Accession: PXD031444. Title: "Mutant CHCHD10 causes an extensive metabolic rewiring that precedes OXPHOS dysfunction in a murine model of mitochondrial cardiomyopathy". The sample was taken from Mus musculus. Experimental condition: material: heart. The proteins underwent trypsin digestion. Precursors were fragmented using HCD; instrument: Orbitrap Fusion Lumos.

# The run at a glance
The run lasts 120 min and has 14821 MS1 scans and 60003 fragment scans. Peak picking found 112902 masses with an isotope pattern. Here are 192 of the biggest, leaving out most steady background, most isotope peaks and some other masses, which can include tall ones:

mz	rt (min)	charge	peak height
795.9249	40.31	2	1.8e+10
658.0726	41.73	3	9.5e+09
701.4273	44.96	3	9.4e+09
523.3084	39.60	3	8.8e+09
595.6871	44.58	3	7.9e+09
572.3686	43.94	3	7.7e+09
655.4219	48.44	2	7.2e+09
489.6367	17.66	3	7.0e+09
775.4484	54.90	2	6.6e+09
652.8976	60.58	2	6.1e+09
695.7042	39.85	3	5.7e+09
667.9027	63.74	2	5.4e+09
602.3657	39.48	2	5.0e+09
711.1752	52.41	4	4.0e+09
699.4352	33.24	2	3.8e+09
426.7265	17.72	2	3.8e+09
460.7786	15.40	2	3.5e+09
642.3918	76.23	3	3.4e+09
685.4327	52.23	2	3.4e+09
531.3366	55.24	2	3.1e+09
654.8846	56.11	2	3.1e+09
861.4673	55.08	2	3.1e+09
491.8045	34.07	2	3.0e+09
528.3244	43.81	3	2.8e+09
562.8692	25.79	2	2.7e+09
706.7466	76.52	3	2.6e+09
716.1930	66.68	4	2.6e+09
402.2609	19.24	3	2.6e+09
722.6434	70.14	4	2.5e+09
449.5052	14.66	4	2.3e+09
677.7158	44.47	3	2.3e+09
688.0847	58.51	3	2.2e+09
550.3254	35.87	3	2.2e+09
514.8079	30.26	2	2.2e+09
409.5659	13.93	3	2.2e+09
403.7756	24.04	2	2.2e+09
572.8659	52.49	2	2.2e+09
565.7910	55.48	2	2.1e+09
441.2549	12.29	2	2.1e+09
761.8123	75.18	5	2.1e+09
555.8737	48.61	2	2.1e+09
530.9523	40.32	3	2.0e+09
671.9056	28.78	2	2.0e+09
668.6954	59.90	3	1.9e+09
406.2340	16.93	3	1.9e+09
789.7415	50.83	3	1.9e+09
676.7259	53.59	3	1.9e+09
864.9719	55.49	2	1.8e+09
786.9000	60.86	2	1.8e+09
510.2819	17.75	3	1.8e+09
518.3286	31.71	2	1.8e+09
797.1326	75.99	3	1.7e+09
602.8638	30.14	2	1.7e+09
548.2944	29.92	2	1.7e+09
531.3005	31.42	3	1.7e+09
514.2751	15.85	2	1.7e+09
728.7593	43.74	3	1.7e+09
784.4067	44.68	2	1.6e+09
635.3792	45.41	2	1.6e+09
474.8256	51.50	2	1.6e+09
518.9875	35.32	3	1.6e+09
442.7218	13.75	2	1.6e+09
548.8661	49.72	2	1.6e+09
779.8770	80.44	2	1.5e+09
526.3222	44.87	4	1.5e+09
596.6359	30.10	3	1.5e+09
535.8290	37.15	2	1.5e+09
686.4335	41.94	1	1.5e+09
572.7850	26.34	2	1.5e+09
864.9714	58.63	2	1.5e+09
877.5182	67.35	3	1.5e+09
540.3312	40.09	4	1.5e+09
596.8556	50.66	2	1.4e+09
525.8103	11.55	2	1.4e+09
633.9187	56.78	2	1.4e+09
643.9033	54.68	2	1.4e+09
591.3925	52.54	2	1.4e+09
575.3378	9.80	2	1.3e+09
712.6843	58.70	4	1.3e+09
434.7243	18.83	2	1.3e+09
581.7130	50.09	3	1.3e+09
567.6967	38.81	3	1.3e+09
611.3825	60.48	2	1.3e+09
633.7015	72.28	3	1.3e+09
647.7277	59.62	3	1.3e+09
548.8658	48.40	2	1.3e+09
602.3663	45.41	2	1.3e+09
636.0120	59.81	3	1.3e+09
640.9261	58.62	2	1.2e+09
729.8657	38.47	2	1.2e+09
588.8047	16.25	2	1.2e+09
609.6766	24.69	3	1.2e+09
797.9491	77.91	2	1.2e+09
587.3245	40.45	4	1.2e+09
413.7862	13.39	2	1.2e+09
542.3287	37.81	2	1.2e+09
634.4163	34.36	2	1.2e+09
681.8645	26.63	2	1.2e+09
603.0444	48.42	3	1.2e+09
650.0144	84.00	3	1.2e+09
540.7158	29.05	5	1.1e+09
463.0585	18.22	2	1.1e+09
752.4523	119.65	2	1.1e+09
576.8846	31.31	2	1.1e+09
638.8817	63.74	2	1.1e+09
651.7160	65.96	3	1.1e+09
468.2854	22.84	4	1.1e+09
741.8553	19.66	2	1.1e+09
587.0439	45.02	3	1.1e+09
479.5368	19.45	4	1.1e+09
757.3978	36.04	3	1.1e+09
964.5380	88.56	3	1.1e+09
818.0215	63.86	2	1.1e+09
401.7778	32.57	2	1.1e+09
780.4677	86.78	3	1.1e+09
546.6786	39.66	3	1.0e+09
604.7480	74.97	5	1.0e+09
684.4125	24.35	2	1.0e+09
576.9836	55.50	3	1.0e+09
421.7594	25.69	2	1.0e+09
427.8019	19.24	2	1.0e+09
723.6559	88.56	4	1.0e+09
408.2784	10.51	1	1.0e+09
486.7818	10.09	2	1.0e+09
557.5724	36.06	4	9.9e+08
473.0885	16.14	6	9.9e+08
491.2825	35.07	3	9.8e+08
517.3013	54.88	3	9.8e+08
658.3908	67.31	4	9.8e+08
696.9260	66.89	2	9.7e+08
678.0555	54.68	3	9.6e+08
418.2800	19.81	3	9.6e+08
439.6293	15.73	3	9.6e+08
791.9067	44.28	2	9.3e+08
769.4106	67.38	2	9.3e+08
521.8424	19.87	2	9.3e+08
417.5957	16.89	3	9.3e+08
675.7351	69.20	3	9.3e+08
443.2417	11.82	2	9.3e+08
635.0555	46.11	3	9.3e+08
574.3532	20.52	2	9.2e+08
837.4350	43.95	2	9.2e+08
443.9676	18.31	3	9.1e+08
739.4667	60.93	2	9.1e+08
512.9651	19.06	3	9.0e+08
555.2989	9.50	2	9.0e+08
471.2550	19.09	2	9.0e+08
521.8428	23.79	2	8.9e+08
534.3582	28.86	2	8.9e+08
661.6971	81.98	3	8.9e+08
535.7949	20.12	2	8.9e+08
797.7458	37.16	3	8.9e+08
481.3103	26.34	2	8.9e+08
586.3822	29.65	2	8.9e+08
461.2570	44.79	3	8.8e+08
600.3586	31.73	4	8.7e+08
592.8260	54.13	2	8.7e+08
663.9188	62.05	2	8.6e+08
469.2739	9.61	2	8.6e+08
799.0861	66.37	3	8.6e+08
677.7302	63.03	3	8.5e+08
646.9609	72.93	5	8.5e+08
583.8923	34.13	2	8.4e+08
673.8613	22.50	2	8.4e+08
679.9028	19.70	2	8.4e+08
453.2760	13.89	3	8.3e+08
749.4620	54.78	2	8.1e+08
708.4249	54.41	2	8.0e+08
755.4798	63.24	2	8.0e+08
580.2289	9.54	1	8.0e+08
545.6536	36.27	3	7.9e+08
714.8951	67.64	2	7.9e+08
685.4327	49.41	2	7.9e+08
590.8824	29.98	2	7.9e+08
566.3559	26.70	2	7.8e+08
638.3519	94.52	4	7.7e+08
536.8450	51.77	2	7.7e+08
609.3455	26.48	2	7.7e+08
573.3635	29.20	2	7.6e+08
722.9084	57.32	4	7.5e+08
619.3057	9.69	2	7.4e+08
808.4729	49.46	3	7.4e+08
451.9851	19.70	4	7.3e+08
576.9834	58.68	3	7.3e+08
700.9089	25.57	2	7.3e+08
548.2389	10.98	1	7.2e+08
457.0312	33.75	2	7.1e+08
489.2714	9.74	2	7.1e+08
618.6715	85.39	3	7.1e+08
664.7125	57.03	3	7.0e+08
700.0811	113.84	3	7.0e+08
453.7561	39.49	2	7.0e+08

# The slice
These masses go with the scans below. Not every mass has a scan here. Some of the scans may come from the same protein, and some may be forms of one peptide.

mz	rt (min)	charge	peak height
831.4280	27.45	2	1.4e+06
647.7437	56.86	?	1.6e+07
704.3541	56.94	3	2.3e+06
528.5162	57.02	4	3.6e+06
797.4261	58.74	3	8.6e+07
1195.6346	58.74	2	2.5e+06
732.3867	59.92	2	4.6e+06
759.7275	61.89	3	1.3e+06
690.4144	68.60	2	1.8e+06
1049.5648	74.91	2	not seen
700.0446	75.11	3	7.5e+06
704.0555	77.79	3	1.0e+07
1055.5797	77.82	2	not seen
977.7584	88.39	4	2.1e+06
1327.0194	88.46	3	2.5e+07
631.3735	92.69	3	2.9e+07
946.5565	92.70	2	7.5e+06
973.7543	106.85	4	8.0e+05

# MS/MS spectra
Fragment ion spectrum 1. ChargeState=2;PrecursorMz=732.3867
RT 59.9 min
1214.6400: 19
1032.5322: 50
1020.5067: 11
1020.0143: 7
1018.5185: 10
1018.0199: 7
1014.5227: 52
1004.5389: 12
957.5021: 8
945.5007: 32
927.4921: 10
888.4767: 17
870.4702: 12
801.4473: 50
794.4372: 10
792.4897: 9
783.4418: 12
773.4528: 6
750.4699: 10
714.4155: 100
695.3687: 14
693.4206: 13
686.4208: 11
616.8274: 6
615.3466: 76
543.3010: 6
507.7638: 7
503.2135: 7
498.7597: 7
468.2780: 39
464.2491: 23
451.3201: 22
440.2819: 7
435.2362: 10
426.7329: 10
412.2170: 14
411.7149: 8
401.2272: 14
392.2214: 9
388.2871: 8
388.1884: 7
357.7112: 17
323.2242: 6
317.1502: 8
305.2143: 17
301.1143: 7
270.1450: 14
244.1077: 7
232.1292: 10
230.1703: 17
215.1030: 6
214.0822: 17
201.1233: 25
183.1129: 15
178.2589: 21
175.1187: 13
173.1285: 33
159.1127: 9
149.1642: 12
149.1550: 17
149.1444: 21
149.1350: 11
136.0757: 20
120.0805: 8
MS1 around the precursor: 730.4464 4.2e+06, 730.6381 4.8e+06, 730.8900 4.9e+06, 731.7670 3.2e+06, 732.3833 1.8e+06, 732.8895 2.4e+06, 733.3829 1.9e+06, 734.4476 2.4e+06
Top hit: [TMTpro]-YFVSSGSVTVN [almost certain]
Fragment ions: 120.0805 immonium F, 136.0757 immonium Y, 173.1285 VT-CO internal, 183.1129 VT-H2O internal, 201.1233 VT internal, 215.1030 y2-NH3, 232.1292 y2, 305.2143 cleaved tag, 440.2819 a1, 468.2780 b1, 615.3466 b2, 686.4208 a3, 714.4155 b3, 773.4528 a4, 783.4418 b4-H2O, 801.4473 b4, 870.4702 b5-H2O, 888.4767 b5, 927.4921 b6-H2O, 945.5007 b6, 1004.5389 a7, 1014.5227 b7-H2O, 1032.5322 b7, 1214.6400 b9-H2O

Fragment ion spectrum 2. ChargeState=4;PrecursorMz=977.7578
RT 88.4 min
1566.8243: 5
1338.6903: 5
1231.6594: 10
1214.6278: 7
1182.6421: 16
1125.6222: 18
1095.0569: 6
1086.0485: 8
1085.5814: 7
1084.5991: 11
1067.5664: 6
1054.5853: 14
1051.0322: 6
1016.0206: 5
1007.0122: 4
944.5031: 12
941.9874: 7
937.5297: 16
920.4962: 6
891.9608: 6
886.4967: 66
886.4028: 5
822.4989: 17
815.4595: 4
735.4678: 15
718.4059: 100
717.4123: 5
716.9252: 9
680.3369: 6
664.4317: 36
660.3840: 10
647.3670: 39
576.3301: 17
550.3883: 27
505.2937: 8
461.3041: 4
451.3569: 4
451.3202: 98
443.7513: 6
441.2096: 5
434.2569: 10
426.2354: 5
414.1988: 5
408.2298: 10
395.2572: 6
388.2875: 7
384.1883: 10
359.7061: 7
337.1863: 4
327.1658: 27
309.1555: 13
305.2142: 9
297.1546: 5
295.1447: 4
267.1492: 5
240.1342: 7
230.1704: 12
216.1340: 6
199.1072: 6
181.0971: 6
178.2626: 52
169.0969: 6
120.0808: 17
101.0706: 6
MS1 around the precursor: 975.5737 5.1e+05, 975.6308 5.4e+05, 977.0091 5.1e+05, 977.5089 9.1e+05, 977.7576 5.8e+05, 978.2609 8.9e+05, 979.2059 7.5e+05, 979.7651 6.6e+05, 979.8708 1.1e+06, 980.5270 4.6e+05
Top hit: [TMTpro]-EAAAAPAPAAGP[Oxidation]GQMSFTFASPTQVFFDSANVK[TMTpro] [about even] or [TMTpro]-EAAAAPAPAAGPGQM[Oxidation]SFTFASPTQVFFDSANVK[TMTpro] [about even]
Fragment ions (best match): 101.0706 immonium Q, 120.0808 immonium F, 169.0969 AP internal, 181.0971 PT-H2O internal, 199.1072 PT internal, 240.1342 AAP internal, 267.1492 FF-CO internal, 295.1447 FF internal, 297.1546 PAAG internal, 305.2142 cleaved tag, 309.1555 PTQ-H2O internal, 327.1658 PTQ internal, 337.1863 APAP internal, 414.1988 SPTQ internal, 426.2354 PTQV internal, 434.2569 b1, 451.3202 y1, 505.2937 b2, 550.3883 y2, 576.3301 b3, 647.3670 b4, 664.4317 y3, 718.4059 b5, 735.4678 y4, 815.4595 b6, 822.4989 y5, 886.4967 b7, 920.4962 y6-NH3, 937.5297 y6, 1054.5853 b9, 1067.5664 y7-NH3, 1084.5991 y7, 1125.6222 b10, 1182.6421 b11, 1231.6594 y8

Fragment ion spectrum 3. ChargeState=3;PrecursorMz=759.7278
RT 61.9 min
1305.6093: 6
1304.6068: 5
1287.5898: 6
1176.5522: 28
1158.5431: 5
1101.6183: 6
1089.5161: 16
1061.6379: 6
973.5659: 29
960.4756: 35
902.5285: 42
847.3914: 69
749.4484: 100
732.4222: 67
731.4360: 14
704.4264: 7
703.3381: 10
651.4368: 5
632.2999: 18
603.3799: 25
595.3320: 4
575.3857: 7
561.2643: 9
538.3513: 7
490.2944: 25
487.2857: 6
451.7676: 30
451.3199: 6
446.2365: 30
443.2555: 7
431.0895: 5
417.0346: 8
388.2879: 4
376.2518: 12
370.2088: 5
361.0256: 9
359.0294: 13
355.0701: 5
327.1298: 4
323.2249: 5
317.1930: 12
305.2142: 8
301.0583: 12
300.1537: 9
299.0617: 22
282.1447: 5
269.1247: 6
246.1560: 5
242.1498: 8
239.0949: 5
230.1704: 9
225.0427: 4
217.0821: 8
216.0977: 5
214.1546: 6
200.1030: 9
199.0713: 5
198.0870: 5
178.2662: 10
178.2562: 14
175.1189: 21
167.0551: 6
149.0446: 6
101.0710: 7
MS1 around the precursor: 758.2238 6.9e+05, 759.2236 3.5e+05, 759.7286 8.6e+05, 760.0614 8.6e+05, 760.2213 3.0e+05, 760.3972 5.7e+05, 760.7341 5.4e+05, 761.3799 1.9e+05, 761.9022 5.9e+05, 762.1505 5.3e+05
Top hit: [TMTpro]-ANLEK[Acetyl]AQSELSGAADEAAR [highly likely]
Fragment ions: 101.0710 immonium Q, 175.1189 y1, 198.0870 QS-H2O internal, 199.0713 SE-H2O internal, 200.1030 AQ internal, 214.1546 K[Acetyl]A-CO internal, 216.0977 QS internal, 217.0821 SE internal, 242.1498 K[Acetyl]A internal, 246.1560 y2, 282.1447 EK[Acetyl]-H2O internal, 300.1537 EK[Acetyl] internal, 305.2142 cleaved tag, 317.1930 y3, 370.2088 K[Acetyl]AQ internal, 376.2518 b1, 443.2555 b5-NH3^2, 446.2365 y4, 451.7676 b5^2, 487.2857 b6^2, 490.2944 b2, 561.2643 y5, 575.3857 a3, 603.3799 b3, 632.2999 y6, 703.3381 y7, 704.4264 a4, 732.4222 b4, 847.3914 y9, 902.5285 b5, 960.4756 y10, 973.5659 b6, 1089.5161 y11, 1101.6183 b7, 1158.5431 y12-H2O, 1176.5522 y12, 1287.5898 y13-NH3, 1304.6068 y13, 1305.6093 y13 isotope

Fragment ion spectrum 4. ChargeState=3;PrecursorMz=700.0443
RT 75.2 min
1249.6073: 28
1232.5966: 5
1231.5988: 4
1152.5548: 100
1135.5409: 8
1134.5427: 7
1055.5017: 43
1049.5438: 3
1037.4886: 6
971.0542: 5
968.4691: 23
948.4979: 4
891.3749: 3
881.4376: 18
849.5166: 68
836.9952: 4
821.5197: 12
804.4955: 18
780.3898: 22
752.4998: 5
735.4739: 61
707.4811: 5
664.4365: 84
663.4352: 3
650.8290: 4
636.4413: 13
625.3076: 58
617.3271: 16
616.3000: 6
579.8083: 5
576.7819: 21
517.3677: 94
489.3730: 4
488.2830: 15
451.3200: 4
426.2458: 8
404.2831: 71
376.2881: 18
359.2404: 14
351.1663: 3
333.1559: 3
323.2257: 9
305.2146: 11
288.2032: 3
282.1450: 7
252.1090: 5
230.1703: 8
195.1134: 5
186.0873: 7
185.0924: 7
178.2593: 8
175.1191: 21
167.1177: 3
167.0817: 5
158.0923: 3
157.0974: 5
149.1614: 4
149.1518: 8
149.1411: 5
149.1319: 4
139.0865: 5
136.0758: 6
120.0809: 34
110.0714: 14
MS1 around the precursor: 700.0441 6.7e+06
Top hit: [TMTpro]-VLFANPPSSTYEEALR [almost certain]
Fragment ions: 120.0809 immonium F, 136.0758 immonium Y, 157.0974 PS-CO internal, 158.0923 y1-NH3, 167.0817 PS-H2O internal, 167.1177 PP-CO internal, 175.1191 y1, 185.0924 PS internal, 186.0873 AN internal, 195.1134 PP internal, 282.1450 PPS internal, 288.2032 y2, 305.2146 cleaved tag, 333.1559 FAN internal, 359.2404 y3, 376.2881 a1, 404.2831 b1, 488.2830 y4, 489.3730 a2, 517.3677 b2, 576.7819 y10^2, 616.3000 y11-H2O^2, 617.3271 y5, 625.3076 y11^2, 636.4413 a3, 664.4365 b3, 707.4811 a4, 735.4739 b4, 780.3898 y6, 821.5197 a5, 849.5166 b5, 881.4376 y7, 968.4691 y8, 1037.4886 y9-H2O, 1055.5017 y9, 1134.5427 y10-H2O, 1135.5409 y10-H2O isotope, 1152.5548 y10, 1231.5988 y11-H2O, 1232.5966 y11-H2O isotope, 1249.6073 y11

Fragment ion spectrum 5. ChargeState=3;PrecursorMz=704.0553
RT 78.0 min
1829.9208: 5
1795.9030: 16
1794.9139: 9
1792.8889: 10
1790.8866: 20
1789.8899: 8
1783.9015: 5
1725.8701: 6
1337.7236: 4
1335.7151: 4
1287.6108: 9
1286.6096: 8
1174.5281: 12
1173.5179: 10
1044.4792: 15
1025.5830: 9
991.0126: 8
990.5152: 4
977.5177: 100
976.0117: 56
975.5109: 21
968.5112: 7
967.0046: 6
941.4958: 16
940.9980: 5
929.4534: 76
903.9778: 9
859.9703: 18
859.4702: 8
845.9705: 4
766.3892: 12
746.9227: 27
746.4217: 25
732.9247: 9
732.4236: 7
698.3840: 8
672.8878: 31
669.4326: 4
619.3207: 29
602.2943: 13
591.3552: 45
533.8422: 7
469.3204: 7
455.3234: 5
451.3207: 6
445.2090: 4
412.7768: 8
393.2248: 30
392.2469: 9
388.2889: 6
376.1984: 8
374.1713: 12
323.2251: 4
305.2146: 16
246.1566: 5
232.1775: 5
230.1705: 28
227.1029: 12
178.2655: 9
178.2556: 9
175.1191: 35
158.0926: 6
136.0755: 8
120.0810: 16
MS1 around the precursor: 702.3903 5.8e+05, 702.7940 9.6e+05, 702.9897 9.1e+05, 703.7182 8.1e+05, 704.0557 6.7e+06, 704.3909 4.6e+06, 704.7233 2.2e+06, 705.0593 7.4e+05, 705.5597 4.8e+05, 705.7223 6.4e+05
Top hit: [TMTpro]-SK[TMTpro]IEDYFPEFAR [almost certain]
Fragment ions: 120.0810 immonium F, 136.0755 immonium Y, 158.0926 y1-NH3, 175.1191 y1, 227.1029 PE internal, 246.1566 y2, 305.2146 cleaved tag, 374.1713 FPE internal, 376.1984 y3-NH3, 392.2469 b1, 393.2248 y3, 412.7768 b2^2, 445.2090 PEFA internal, 469.3204 b3^2, 533.8422 b4^2, 591.3552 b5^2, 602.2943 y5-NH3, 619.3207 y5, 672.8878 b6^2, 698.3840 prec-NH3^3, 746.4217 b7^2, 746.9227 b7^2 isotope, 766.3892 y6, 859.4702 b9^2, 929.4534 y7, 1044.4792 y8, 1173.5179 y9, 1174.5281 y9 isotope, 1286.6096 y10, 1287.6108 y10 isotope

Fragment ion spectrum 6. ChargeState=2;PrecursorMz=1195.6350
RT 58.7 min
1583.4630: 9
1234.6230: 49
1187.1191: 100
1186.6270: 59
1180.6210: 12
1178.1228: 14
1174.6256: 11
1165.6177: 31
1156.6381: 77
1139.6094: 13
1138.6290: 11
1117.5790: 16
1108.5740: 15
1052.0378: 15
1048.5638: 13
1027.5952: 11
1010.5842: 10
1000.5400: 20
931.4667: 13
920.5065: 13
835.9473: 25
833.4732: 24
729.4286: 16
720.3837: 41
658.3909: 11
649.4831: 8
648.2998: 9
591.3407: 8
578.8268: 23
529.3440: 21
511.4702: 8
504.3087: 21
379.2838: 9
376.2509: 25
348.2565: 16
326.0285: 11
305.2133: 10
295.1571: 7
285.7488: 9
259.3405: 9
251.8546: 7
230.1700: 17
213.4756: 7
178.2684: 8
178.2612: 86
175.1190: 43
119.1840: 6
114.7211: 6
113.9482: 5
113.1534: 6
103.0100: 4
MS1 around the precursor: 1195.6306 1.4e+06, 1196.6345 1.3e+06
Top hit: [TMTpro]-AQSELSGAADEAARAEIQIR [almost certain]
Fragment ions: 175.1190 y1, 305.2133 cleaved tag, 348.2565 a1, 376.2509 b1, 504.3087 b2, 529.3440 y4, 578.8268 y10^2, 591.3407 b3, 658.3909 y5, 720.3837 b4, 729.4286 y6, 833.4732 b5, 835.9473 y16^2, 920.5065 b6, 931.4667 b16^2, 1010.5842 y9-NH3, 1027.5952 y9, 1048.5638 b8, 1052.0378 b18^2, 1108.5740 b19^2, 1138.6290 y10-H2O, 1139.6094 y10-NH3, 1156.6381 y10, 1186.6270 prec-H2O^2, 1187.1191 prec-NH3^2, 1234.6230 b10

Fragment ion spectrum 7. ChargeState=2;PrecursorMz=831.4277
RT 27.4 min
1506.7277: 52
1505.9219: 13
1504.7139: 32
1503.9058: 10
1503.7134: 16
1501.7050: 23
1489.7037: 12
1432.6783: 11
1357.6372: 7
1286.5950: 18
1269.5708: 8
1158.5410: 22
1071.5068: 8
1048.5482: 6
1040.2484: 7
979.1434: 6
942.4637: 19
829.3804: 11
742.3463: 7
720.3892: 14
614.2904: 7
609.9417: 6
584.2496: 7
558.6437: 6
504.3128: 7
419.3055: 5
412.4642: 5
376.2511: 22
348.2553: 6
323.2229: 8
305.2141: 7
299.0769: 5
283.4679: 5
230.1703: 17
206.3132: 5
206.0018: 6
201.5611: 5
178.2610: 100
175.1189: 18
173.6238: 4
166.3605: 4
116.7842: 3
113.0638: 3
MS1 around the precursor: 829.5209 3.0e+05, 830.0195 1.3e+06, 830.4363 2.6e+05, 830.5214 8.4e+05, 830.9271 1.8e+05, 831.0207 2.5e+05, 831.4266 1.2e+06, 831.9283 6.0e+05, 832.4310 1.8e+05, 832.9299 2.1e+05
Relative to scan 6, the neutral mass is about 728.41 Da lighter. The peaks in common include scan 6's b1, b2, b4, b8 and y1.
Top hit: [TMTpro]-AQSELSGAAD[Dehydrated]EAAR [about even] or [TMTpro]-AQSELSGAADE[Dehydrated]AAR [less likely]
Fragment ions (best match): 175.1189 y1, 305.2141 cleaved tag, 348.2553 a1, 376.2511 b1, 504.3128 b2, 614.2904 y6, 720.3892 b4, 742.3463 y8, 829.3804 y9, 942.4637 y10, 1048.5482 b8, 1071.5068 y11, 1158.5410 y12, 1269.5708 y13-NH3, 1286.5950 y13

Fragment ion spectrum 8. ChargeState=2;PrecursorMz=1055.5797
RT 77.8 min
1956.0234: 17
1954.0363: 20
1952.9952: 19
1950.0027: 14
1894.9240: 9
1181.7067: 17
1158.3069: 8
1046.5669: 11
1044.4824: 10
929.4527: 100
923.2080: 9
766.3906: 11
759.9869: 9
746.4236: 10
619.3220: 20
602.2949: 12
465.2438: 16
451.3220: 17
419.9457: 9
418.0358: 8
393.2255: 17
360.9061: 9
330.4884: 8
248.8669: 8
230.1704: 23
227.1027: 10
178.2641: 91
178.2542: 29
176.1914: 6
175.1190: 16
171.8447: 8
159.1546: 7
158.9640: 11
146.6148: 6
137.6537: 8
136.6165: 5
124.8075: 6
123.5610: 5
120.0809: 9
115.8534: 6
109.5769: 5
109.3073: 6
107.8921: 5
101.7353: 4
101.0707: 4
The same neutral mass as scan 5, in a different charge state and at about the same time. Recurring here: scan 5's b7^2, y1, y3, y5, y6, y7 and y8.
Top hit: [TMTpro]-SK[TMTpro]IEDYFPEFAR [almost certain]
Fragment ions: 120.0809 immonium F, 175.1190 y1, 393.2255 y3, 602.2949 y5-NH3, 619.3220 y5, 746.4236 b7^2, 766.3906 y6, 929.4527 y7, 1044.4824 y8, 1046.5669 prec-H2O^2, 1181.7067 b5

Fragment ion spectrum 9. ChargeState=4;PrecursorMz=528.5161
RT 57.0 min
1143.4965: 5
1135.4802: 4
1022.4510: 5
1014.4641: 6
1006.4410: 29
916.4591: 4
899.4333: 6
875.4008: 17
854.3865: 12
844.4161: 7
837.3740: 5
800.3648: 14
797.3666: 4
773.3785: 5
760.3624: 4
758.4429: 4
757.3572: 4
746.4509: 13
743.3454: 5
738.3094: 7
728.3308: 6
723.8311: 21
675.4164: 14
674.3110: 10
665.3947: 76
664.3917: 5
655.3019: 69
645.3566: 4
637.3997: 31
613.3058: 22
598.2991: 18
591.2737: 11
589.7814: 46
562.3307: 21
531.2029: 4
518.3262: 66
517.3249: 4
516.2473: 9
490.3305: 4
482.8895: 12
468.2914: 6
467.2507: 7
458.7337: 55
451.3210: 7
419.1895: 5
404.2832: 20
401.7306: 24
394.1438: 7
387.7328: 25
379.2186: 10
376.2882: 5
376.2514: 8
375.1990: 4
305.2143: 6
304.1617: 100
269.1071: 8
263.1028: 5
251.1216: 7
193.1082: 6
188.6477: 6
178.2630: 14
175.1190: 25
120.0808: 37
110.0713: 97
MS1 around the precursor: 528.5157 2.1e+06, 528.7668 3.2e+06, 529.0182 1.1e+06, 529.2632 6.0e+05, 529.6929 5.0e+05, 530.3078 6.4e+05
Top hit: [TMTpro]-VNFHMFDVGGQRDER [almost certain]
Fragment ions: 110.0713 immonium H, 120.0808 immonium F, 175.1190 y1, 263.1028 FD internal, 269.1071 HM internal, 304.1617 y2, 305.2143 cleaved tag, 376.2882 a1, 394.1438 MFD internal, 401.7306 b4^2, 404.2832 b1, 419.1895 y3, 458.7337 y8^2, 467.2507 b5^2, 482.8895 y12^3, 490.3305 a2, 516.2473 y9^2, 518.3262 b2, 531.2029 HMFD internal, 589.7814 y10^2, 598.2991 b7^2, 637.3997 a3, 655.3019 y11^2, 665.3947 b3, 723.8311 y12^2, 743.3454 y6-NH3, 797.3666 y13^2, 800.3648 y7-NH3, 854.3865 y14^2, 899.4333 y8-NH3, 916.4591 y8, 1014.4641 y9-NH3

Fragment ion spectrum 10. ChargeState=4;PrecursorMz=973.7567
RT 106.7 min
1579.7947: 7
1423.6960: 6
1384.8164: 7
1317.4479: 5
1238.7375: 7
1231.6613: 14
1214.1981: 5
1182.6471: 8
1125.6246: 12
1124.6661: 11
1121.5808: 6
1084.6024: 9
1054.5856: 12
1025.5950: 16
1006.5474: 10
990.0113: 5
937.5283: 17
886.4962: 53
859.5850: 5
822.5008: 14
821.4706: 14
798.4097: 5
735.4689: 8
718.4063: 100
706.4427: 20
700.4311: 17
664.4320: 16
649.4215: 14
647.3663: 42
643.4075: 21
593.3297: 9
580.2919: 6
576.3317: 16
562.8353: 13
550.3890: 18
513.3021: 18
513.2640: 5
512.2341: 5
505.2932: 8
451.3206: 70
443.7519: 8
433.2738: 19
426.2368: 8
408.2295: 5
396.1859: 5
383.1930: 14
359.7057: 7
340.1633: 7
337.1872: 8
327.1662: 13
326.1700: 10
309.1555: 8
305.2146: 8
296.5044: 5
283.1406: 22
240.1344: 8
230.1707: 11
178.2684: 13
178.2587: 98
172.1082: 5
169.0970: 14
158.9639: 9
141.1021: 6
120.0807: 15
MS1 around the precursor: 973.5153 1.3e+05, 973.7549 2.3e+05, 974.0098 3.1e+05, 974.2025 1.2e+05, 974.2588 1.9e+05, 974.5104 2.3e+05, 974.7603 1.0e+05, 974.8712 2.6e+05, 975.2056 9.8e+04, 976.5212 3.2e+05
Top hit: [TMTpro]-EAAAAPAPAAGPGQMSFTFASPTQVFFDSANVK[TMTpro] [almost certain]
Fragment ions: 120.0807 immonium F, 141.1021 AP-CO internal, 169.0970 AP internal, 240.1344 AAP internal, 283.1406 PGQ internal, 305.2146 cleaved tag, 309.1555 PTQ-H2O internal, 327.1662 PTQ internal, 337.1872 APAP internal, 340.1633 GPGQ internal, 426.2368 PTQV internal, 451.3206 y1, 505.2932 b2, 550.3890 y2, 576.3317 b3, 647.3663 b4, 664.4320 y3, 718.4063 b5, 735.4689 y4, 822.5008 y5, 886.4962 b7, 937.5283 y6, 1054.5856 b9, 1084.6024 y7, 1125.6246 b10, 1182.6471 b11, 1231.6613 y8

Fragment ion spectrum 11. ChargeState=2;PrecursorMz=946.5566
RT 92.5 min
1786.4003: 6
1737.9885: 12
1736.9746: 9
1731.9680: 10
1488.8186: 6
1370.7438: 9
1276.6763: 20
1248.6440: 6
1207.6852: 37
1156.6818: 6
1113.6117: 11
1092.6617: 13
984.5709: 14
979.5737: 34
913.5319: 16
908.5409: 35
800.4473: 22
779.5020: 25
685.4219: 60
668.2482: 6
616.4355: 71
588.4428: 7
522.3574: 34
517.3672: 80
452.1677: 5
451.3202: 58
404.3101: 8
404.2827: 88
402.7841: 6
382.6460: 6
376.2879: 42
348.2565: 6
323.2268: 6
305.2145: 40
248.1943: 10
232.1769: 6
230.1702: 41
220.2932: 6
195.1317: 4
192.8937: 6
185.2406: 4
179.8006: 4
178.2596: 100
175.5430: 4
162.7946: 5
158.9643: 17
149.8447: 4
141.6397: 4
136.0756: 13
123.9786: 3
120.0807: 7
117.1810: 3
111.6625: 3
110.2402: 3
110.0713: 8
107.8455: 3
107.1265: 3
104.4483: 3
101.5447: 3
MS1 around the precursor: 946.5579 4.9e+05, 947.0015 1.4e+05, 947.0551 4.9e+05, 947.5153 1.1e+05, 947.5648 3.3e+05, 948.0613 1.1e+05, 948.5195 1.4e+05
Top hit: [TMTpro]-VLVYEALDYAK[TMTpro] [almost certain]
Fragment ions: 136.0756 immonium Y, 305.2145 cleaved tag, 376.2879 a1, 404.2827 b1, 451.3202 y1, 517.3672 b2, 522.3574 y2, 588.4428 a3, 616.4355 b3, 685.4219 y3, 779.5020 b4, 800.4473 y4, 908.5409 b5, 913.5319 y5, 979.5737 b6, 984.5709 y6, 1092.6617 b7, 1113.6117 y7, 1207.6852 b8, 1276.6763 y8, 1370.7438 b9, 1488.8186 y10

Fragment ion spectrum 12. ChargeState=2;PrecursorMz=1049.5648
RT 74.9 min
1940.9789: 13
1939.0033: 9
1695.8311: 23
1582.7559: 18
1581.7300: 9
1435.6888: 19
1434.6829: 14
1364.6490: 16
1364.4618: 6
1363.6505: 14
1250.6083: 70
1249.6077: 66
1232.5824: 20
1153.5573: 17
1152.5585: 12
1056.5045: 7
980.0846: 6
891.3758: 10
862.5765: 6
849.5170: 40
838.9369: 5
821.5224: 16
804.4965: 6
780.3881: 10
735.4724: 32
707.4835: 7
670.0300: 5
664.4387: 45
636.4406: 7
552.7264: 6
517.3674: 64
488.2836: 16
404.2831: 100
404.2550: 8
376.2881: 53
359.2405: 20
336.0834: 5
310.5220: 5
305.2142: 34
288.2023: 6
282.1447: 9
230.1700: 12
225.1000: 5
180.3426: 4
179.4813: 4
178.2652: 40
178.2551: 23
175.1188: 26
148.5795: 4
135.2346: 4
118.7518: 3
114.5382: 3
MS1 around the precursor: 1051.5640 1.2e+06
The same neutral mass as scan 4, in a different charge state and at about the same time. Recurring here: scan 4's b5, y1, y2, y3, y4, y6, y10 and y11.
Top hit: [TMTpro]-VLFANPPSSTYEEALR [almost certain]
Fragment ions: 175.1188 y1, 282.1447 PPS internal, 288.2023 y2, 305.2142 cleaved tag, 359.2405 y3, 376.2881 a1, 404.2831 b1, 488.2836 y4, 517.3674 b2, 636.4406 a3, 664.4387 b3, 707.4835 a4, 735.4724 b4, 780.3881 y6, 821.5224 a5, 849.5170 b5, 1152.5585 y10, 1153.5573 y10 isotope, 1232.5824 y11-NH3, 1249.6077 y11, 1250.6083 y11 isotope, 1363.6505 y12, 1364.6490 y12 isotope, 1434.6829 y13, 1435.6888 y13 isotope

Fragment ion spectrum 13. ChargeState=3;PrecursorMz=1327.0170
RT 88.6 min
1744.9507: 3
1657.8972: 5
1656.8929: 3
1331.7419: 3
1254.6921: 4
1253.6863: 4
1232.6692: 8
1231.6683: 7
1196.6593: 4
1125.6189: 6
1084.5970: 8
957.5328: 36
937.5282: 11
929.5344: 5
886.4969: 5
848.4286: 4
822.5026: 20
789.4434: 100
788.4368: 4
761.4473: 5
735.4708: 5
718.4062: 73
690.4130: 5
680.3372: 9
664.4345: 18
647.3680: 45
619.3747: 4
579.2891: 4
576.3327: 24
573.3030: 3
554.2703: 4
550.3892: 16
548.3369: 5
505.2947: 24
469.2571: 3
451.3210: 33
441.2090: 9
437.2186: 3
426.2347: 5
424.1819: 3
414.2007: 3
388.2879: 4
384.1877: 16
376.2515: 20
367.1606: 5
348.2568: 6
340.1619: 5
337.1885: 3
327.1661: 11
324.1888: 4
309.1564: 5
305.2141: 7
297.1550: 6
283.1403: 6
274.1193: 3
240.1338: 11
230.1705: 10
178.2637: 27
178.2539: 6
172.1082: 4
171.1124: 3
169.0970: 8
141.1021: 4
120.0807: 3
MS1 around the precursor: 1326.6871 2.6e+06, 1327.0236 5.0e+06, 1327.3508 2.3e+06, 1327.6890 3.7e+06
Relative to scan 10, the neutral mass is about 87.03 Da heavier. Recurring here: scan 10's y1, y2, y3, y4, y5, y6, y7 and y8.
Top hit: [TMTpro]-AEAAAAPAPAAGP[Oxidation]GQMSFTFASPTQVFFDSANVK[TMTpro] [about even] or [TMTpro]-AEAAAAPAPAAGPGQM[Oxidation]SFTFASPTQVFFDSANVK[TMTpro] [about even]
Fragment ions (best match): 120.0807 immonium F, 141.1021 AP-CO internal, 169.0970 AP internal, 240.1338 AAP internal, 297.1550 PAAG internal, 305.2141 cleaved tag, 309.1564 PTQ-H2O internal, 327.1661 PTQ internal, 337.1885 APAP internal, 348.2568 a1, 376.2515 b1, 414.2007 SPTQ internal, 426.2347 PTQV internal, 451.3210 y1, 505.2947 b2, 548.3369 a3, 550.3892 y2, 573.3030 PTQVF internal, 576.3327 b3, 619.3747 a4, 647.3680 b4, 664.4345 y3, 690.4130 a5, 718.4062 b5, 735.4708 y4, 761.4473 a6, 789.4434 b6, 822.5026 y5, 886.4969 b7, 929.5344 a8, 937.5282 y6, 957.5328 b8, 1084.5970 y7, 1125.6189 b10, 1196.6593 b11, 1231.6683 y8, 1232.6692 y8 isotope, 1253.6863 b12, 1254.6921 b12 isotope, 1656.8929 y12, 1657.8972 y12 isotope

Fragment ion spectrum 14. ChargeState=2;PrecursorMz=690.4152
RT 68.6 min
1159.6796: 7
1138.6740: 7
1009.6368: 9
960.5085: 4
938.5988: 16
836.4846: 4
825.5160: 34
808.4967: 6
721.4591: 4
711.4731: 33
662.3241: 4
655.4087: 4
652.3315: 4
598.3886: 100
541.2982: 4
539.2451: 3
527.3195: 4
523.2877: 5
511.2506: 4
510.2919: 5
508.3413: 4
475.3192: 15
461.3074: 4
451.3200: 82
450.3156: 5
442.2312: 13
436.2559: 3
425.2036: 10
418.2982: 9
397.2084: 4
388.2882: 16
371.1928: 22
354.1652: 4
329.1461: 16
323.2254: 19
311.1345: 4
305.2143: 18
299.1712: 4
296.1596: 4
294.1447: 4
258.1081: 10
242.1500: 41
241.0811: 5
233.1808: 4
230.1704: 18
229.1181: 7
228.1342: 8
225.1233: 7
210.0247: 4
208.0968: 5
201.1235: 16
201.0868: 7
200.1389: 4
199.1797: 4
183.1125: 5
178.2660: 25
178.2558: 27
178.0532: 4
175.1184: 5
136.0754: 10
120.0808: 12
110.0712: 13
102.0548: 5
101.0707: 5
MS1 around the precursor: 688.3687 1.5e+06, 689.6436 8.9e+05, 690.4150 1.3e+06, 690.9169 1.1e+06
Top hit: LQEALNLFK[TMTpro] [almost certain]
Fragment ions: 101.0707 immonium Q, 102.0548 immonium E, 120.0808 immonium F, 200.1389 LN-CO internal, 201.0868 EA internal, 225.1233 b2-NH3, 228.1342 LN internal, 242.1500 b2, 258.1081 QE internal, 299.1712 ALN internal, 305.2143 cleaved tag, 311.1345 QEA-H2O internal, 329.1461 QEA internal, 354.1652 b3-NH3, 371.1928 b3, 425.2036 b4-NH3, 442.2312 b4, 451.3200 y1, 598.3886 y2, 652.3315 b6-NH3, 711.4731 y3, 808.4967 y4-NH3, 825.5160 y4, 938.5988 y5, 1009.6368 y6, 1138.6740 y7

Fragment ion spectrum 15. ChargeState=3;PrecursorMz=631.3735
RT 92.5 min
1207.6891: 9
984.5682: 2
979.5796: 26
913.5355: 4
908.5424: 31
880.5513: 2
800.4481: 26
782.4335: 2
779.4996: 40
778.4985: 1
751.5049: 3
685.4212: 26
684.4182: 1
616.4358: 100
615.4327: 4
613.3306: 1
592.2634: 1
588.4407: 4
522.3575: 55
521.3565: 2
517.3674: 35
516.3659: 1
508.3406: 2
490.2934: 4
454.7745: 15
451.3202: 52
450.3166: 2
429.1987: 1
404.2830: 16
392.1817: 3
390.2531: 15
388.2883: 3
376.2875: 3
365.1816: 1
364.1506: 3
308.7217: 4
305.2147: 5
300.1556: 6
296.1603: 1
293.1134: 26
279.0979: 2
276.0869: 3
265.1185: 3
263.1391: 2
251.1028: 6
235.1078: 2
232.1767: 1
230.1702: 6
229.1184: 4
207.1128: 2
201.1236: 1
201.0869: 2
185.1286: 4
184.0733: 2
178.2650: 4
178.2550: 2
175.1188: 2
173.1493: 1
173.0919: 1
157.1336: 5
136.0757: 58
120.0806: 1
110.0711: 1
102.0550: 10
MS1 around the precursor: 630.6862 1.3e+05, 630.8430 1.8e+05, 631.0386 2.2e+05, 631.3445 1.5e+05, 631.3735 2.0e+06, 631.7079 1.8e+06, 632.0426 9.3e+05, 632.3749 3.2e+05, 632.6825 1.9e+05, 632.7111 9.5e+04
Same neutral mass as scan 11, at another charge and at about the same time. Recurring here: scan 11's b6, b8, y1, y2, y3, y4, y5 and y6.
Top hit: [TMTpro]-VLVYEALDYAK[TMTpro] [almost certain]
Fragment ions: 102.0550 immonium E, 136.0757 immonium Y, 157.1336 AL-CO internal, 173.0919 EA-CO internal, 185.1286 AL internal, 201.0869 EA internal, 201.1236 LD-CO internal, 207.1128 YA-CO internal, 229.1184 LD internal, 235.1078 YA internal, 251.1028 DY-CO internal, 263.1391 VY internal, 265.1185 YE-CO internal, 279.0979 DY internal, 293.1134 YE internal, 300.1556 ALD internal, 305.2147 cleaved tag, 364.1506 YEA internal, 376.2875 a1, 392.1817 VYE internal, 404.2830 b1, 429.1987 EALD internal, 451.3202 y1, 517.3674 b2, 522.3575 y2, 588.4407 a3, 616.4358 b3, 685.4212 y3, 751.5049 a4, 779.4996 b4, 782.4335 y4-H2O, 800.4481 y4, 880.5513 a5, 908.5424 b5, 913.5355 y5, 979.5796 b6, 984.5682 y6, 1207.6891 b8

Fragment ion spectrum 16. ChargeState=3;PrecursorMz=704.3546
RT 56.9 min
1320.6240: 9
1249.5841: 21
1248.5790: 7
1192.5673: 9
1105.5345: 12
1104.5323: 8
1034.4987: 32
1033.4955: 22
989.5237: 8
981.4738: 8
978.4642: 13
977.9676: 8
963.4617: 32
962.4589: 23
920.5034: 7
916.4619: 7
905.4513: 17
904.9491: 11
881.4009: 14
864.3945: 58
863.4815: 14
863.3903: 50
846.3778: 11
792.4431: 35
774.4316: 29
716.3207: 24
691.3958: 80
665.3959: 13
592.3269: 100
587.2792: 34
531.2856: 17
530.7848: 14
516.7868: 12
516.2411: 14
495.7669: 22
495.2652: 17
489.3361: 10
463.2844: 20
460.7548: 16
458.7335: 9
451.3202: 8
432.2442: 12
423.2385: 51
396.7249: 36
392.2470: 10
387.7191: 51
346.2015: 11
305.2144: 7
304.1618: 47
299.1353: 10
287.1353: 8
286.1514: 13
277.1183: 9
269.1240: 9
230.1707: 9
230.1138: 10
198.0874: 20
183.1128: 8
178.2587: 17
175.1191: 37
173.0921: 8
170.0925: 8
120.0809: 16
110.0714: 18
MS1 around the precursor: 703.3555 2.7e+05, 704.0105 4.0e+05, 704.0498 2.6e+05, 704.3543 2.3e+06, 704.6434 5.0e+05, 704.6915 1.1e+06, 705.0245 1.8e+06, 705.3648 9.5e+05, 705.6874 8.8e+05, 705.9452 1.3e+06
Same neutral mass as scan 9, in a different charge state and at about the same time. Shared peaks include scan 9's b3, y1, y2, y8 and y8^2.
Top hit: [TMTpro]-VNFHMFDVGGQRDER [highly likely]
Fragment ions: 110.0714 immonium H, 120.0809 immonium F, 175.1191 y1, 286.1514 y2-H2O, 287.1353 y2-NH3, 304.1618 y2, 305.2144 cleaved tag, 458.7335 y8^2, 665.3959 b3, 916.4619 y8

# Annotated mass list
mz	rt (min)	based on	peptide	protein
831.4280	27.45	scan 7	[TMTpro]-AQSELSGAAD[Dehydrated]EAAR (site uncertain)	Atp5f1d
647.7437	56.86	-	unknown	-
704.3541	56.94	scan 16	[TMTpro]-VNFHMFDVGGQRDER	Gnas (or a close relative)
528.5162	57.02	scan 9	[TMTpro]-VNFHMFDVGGQRDER	Gnas (or a close relative)
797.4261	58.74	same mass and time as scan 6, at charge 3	[TMTpro]-AQSELSGAADEAARAEIQIR	Atp5f1d
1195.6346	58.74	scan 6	[TMTpro]-AQSELSGAADEAARAEIQIR	Atp5f1d
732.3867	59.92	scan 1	[TMTpro]-YFVSSGSVTVN	Atp5f1d
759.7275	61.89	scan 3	[TMTpro]-ANLEK[Acetyl]AQSELSGAADEAAR	Atp5f1d
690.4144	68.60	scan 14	LQEALNLFK[TMTpro]	Gnas
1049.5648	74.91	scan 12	[TMTpro]-VLFANPPSSTYEEALR	Rmdn1
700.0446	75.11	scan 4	[TMTpro]-VLFANPPSSTYEEALR	Rmdn1
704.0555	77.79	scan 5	[TMTpro]-SK[TMTpro]IEDYFPEFAR	Gnas
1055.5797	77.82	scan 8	[TMTpro]-SK[TMTpro]IEDYFPEFAR	Gnas
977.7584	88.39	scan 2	[TMTpro]-EAAAAPAPAAGP[Oxidation]GQMSFTFASPTQVFFDSANVK[TMTpro] (site uncertain)	Atp5f1d
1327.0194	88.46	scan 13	[TMTpro]-AEAAAAPAPAAGP[Oxidation]GQMSFTFASPTQVFFDSANVK[TMTpro] (site uncertain)	Atp5f1d
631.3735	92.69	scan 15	[TMTpro]-VLVYEALDYAK[TMTpro]	Rmdn1
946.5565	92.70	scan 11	[TMTpro]-VLVYEALDYAK[TMTpro]	Rmdn1
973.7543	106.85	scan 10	[TMTpro]-EAAAAPAPAAGPGQMSFTFASPTQVFFDSANVK[TMTpro]	Atp5f1d

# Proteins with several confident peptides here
- Scans 1, 2, 3, 6, 7, 10 and 13: 6 peptides of ATP synthase F(1) complex subunit delta, mitochondrial (Atp5f1d, Q9D3D9). These scans cover residues 23-56, 97-107 and 132-156 of its 168 residues.
- Scans 4, 11, 12 and 15: 2 peptides of Regulator of microtubule dynamics protein 1 (Rmdn1, Q9DCV4). These scans cover residues 136-146 and 226-241 of its 305 residues.
- Scans 5, 8, 9, 14 and 16: 3 peptides of Guanine nucleotide-binding protein G(s) subunit alpha isoforms short (Gnas, P63094). These scans cover residues 217-231, 266-274 and 306-317 of its 394 residues. 1 of the peptides could also come from a close relative.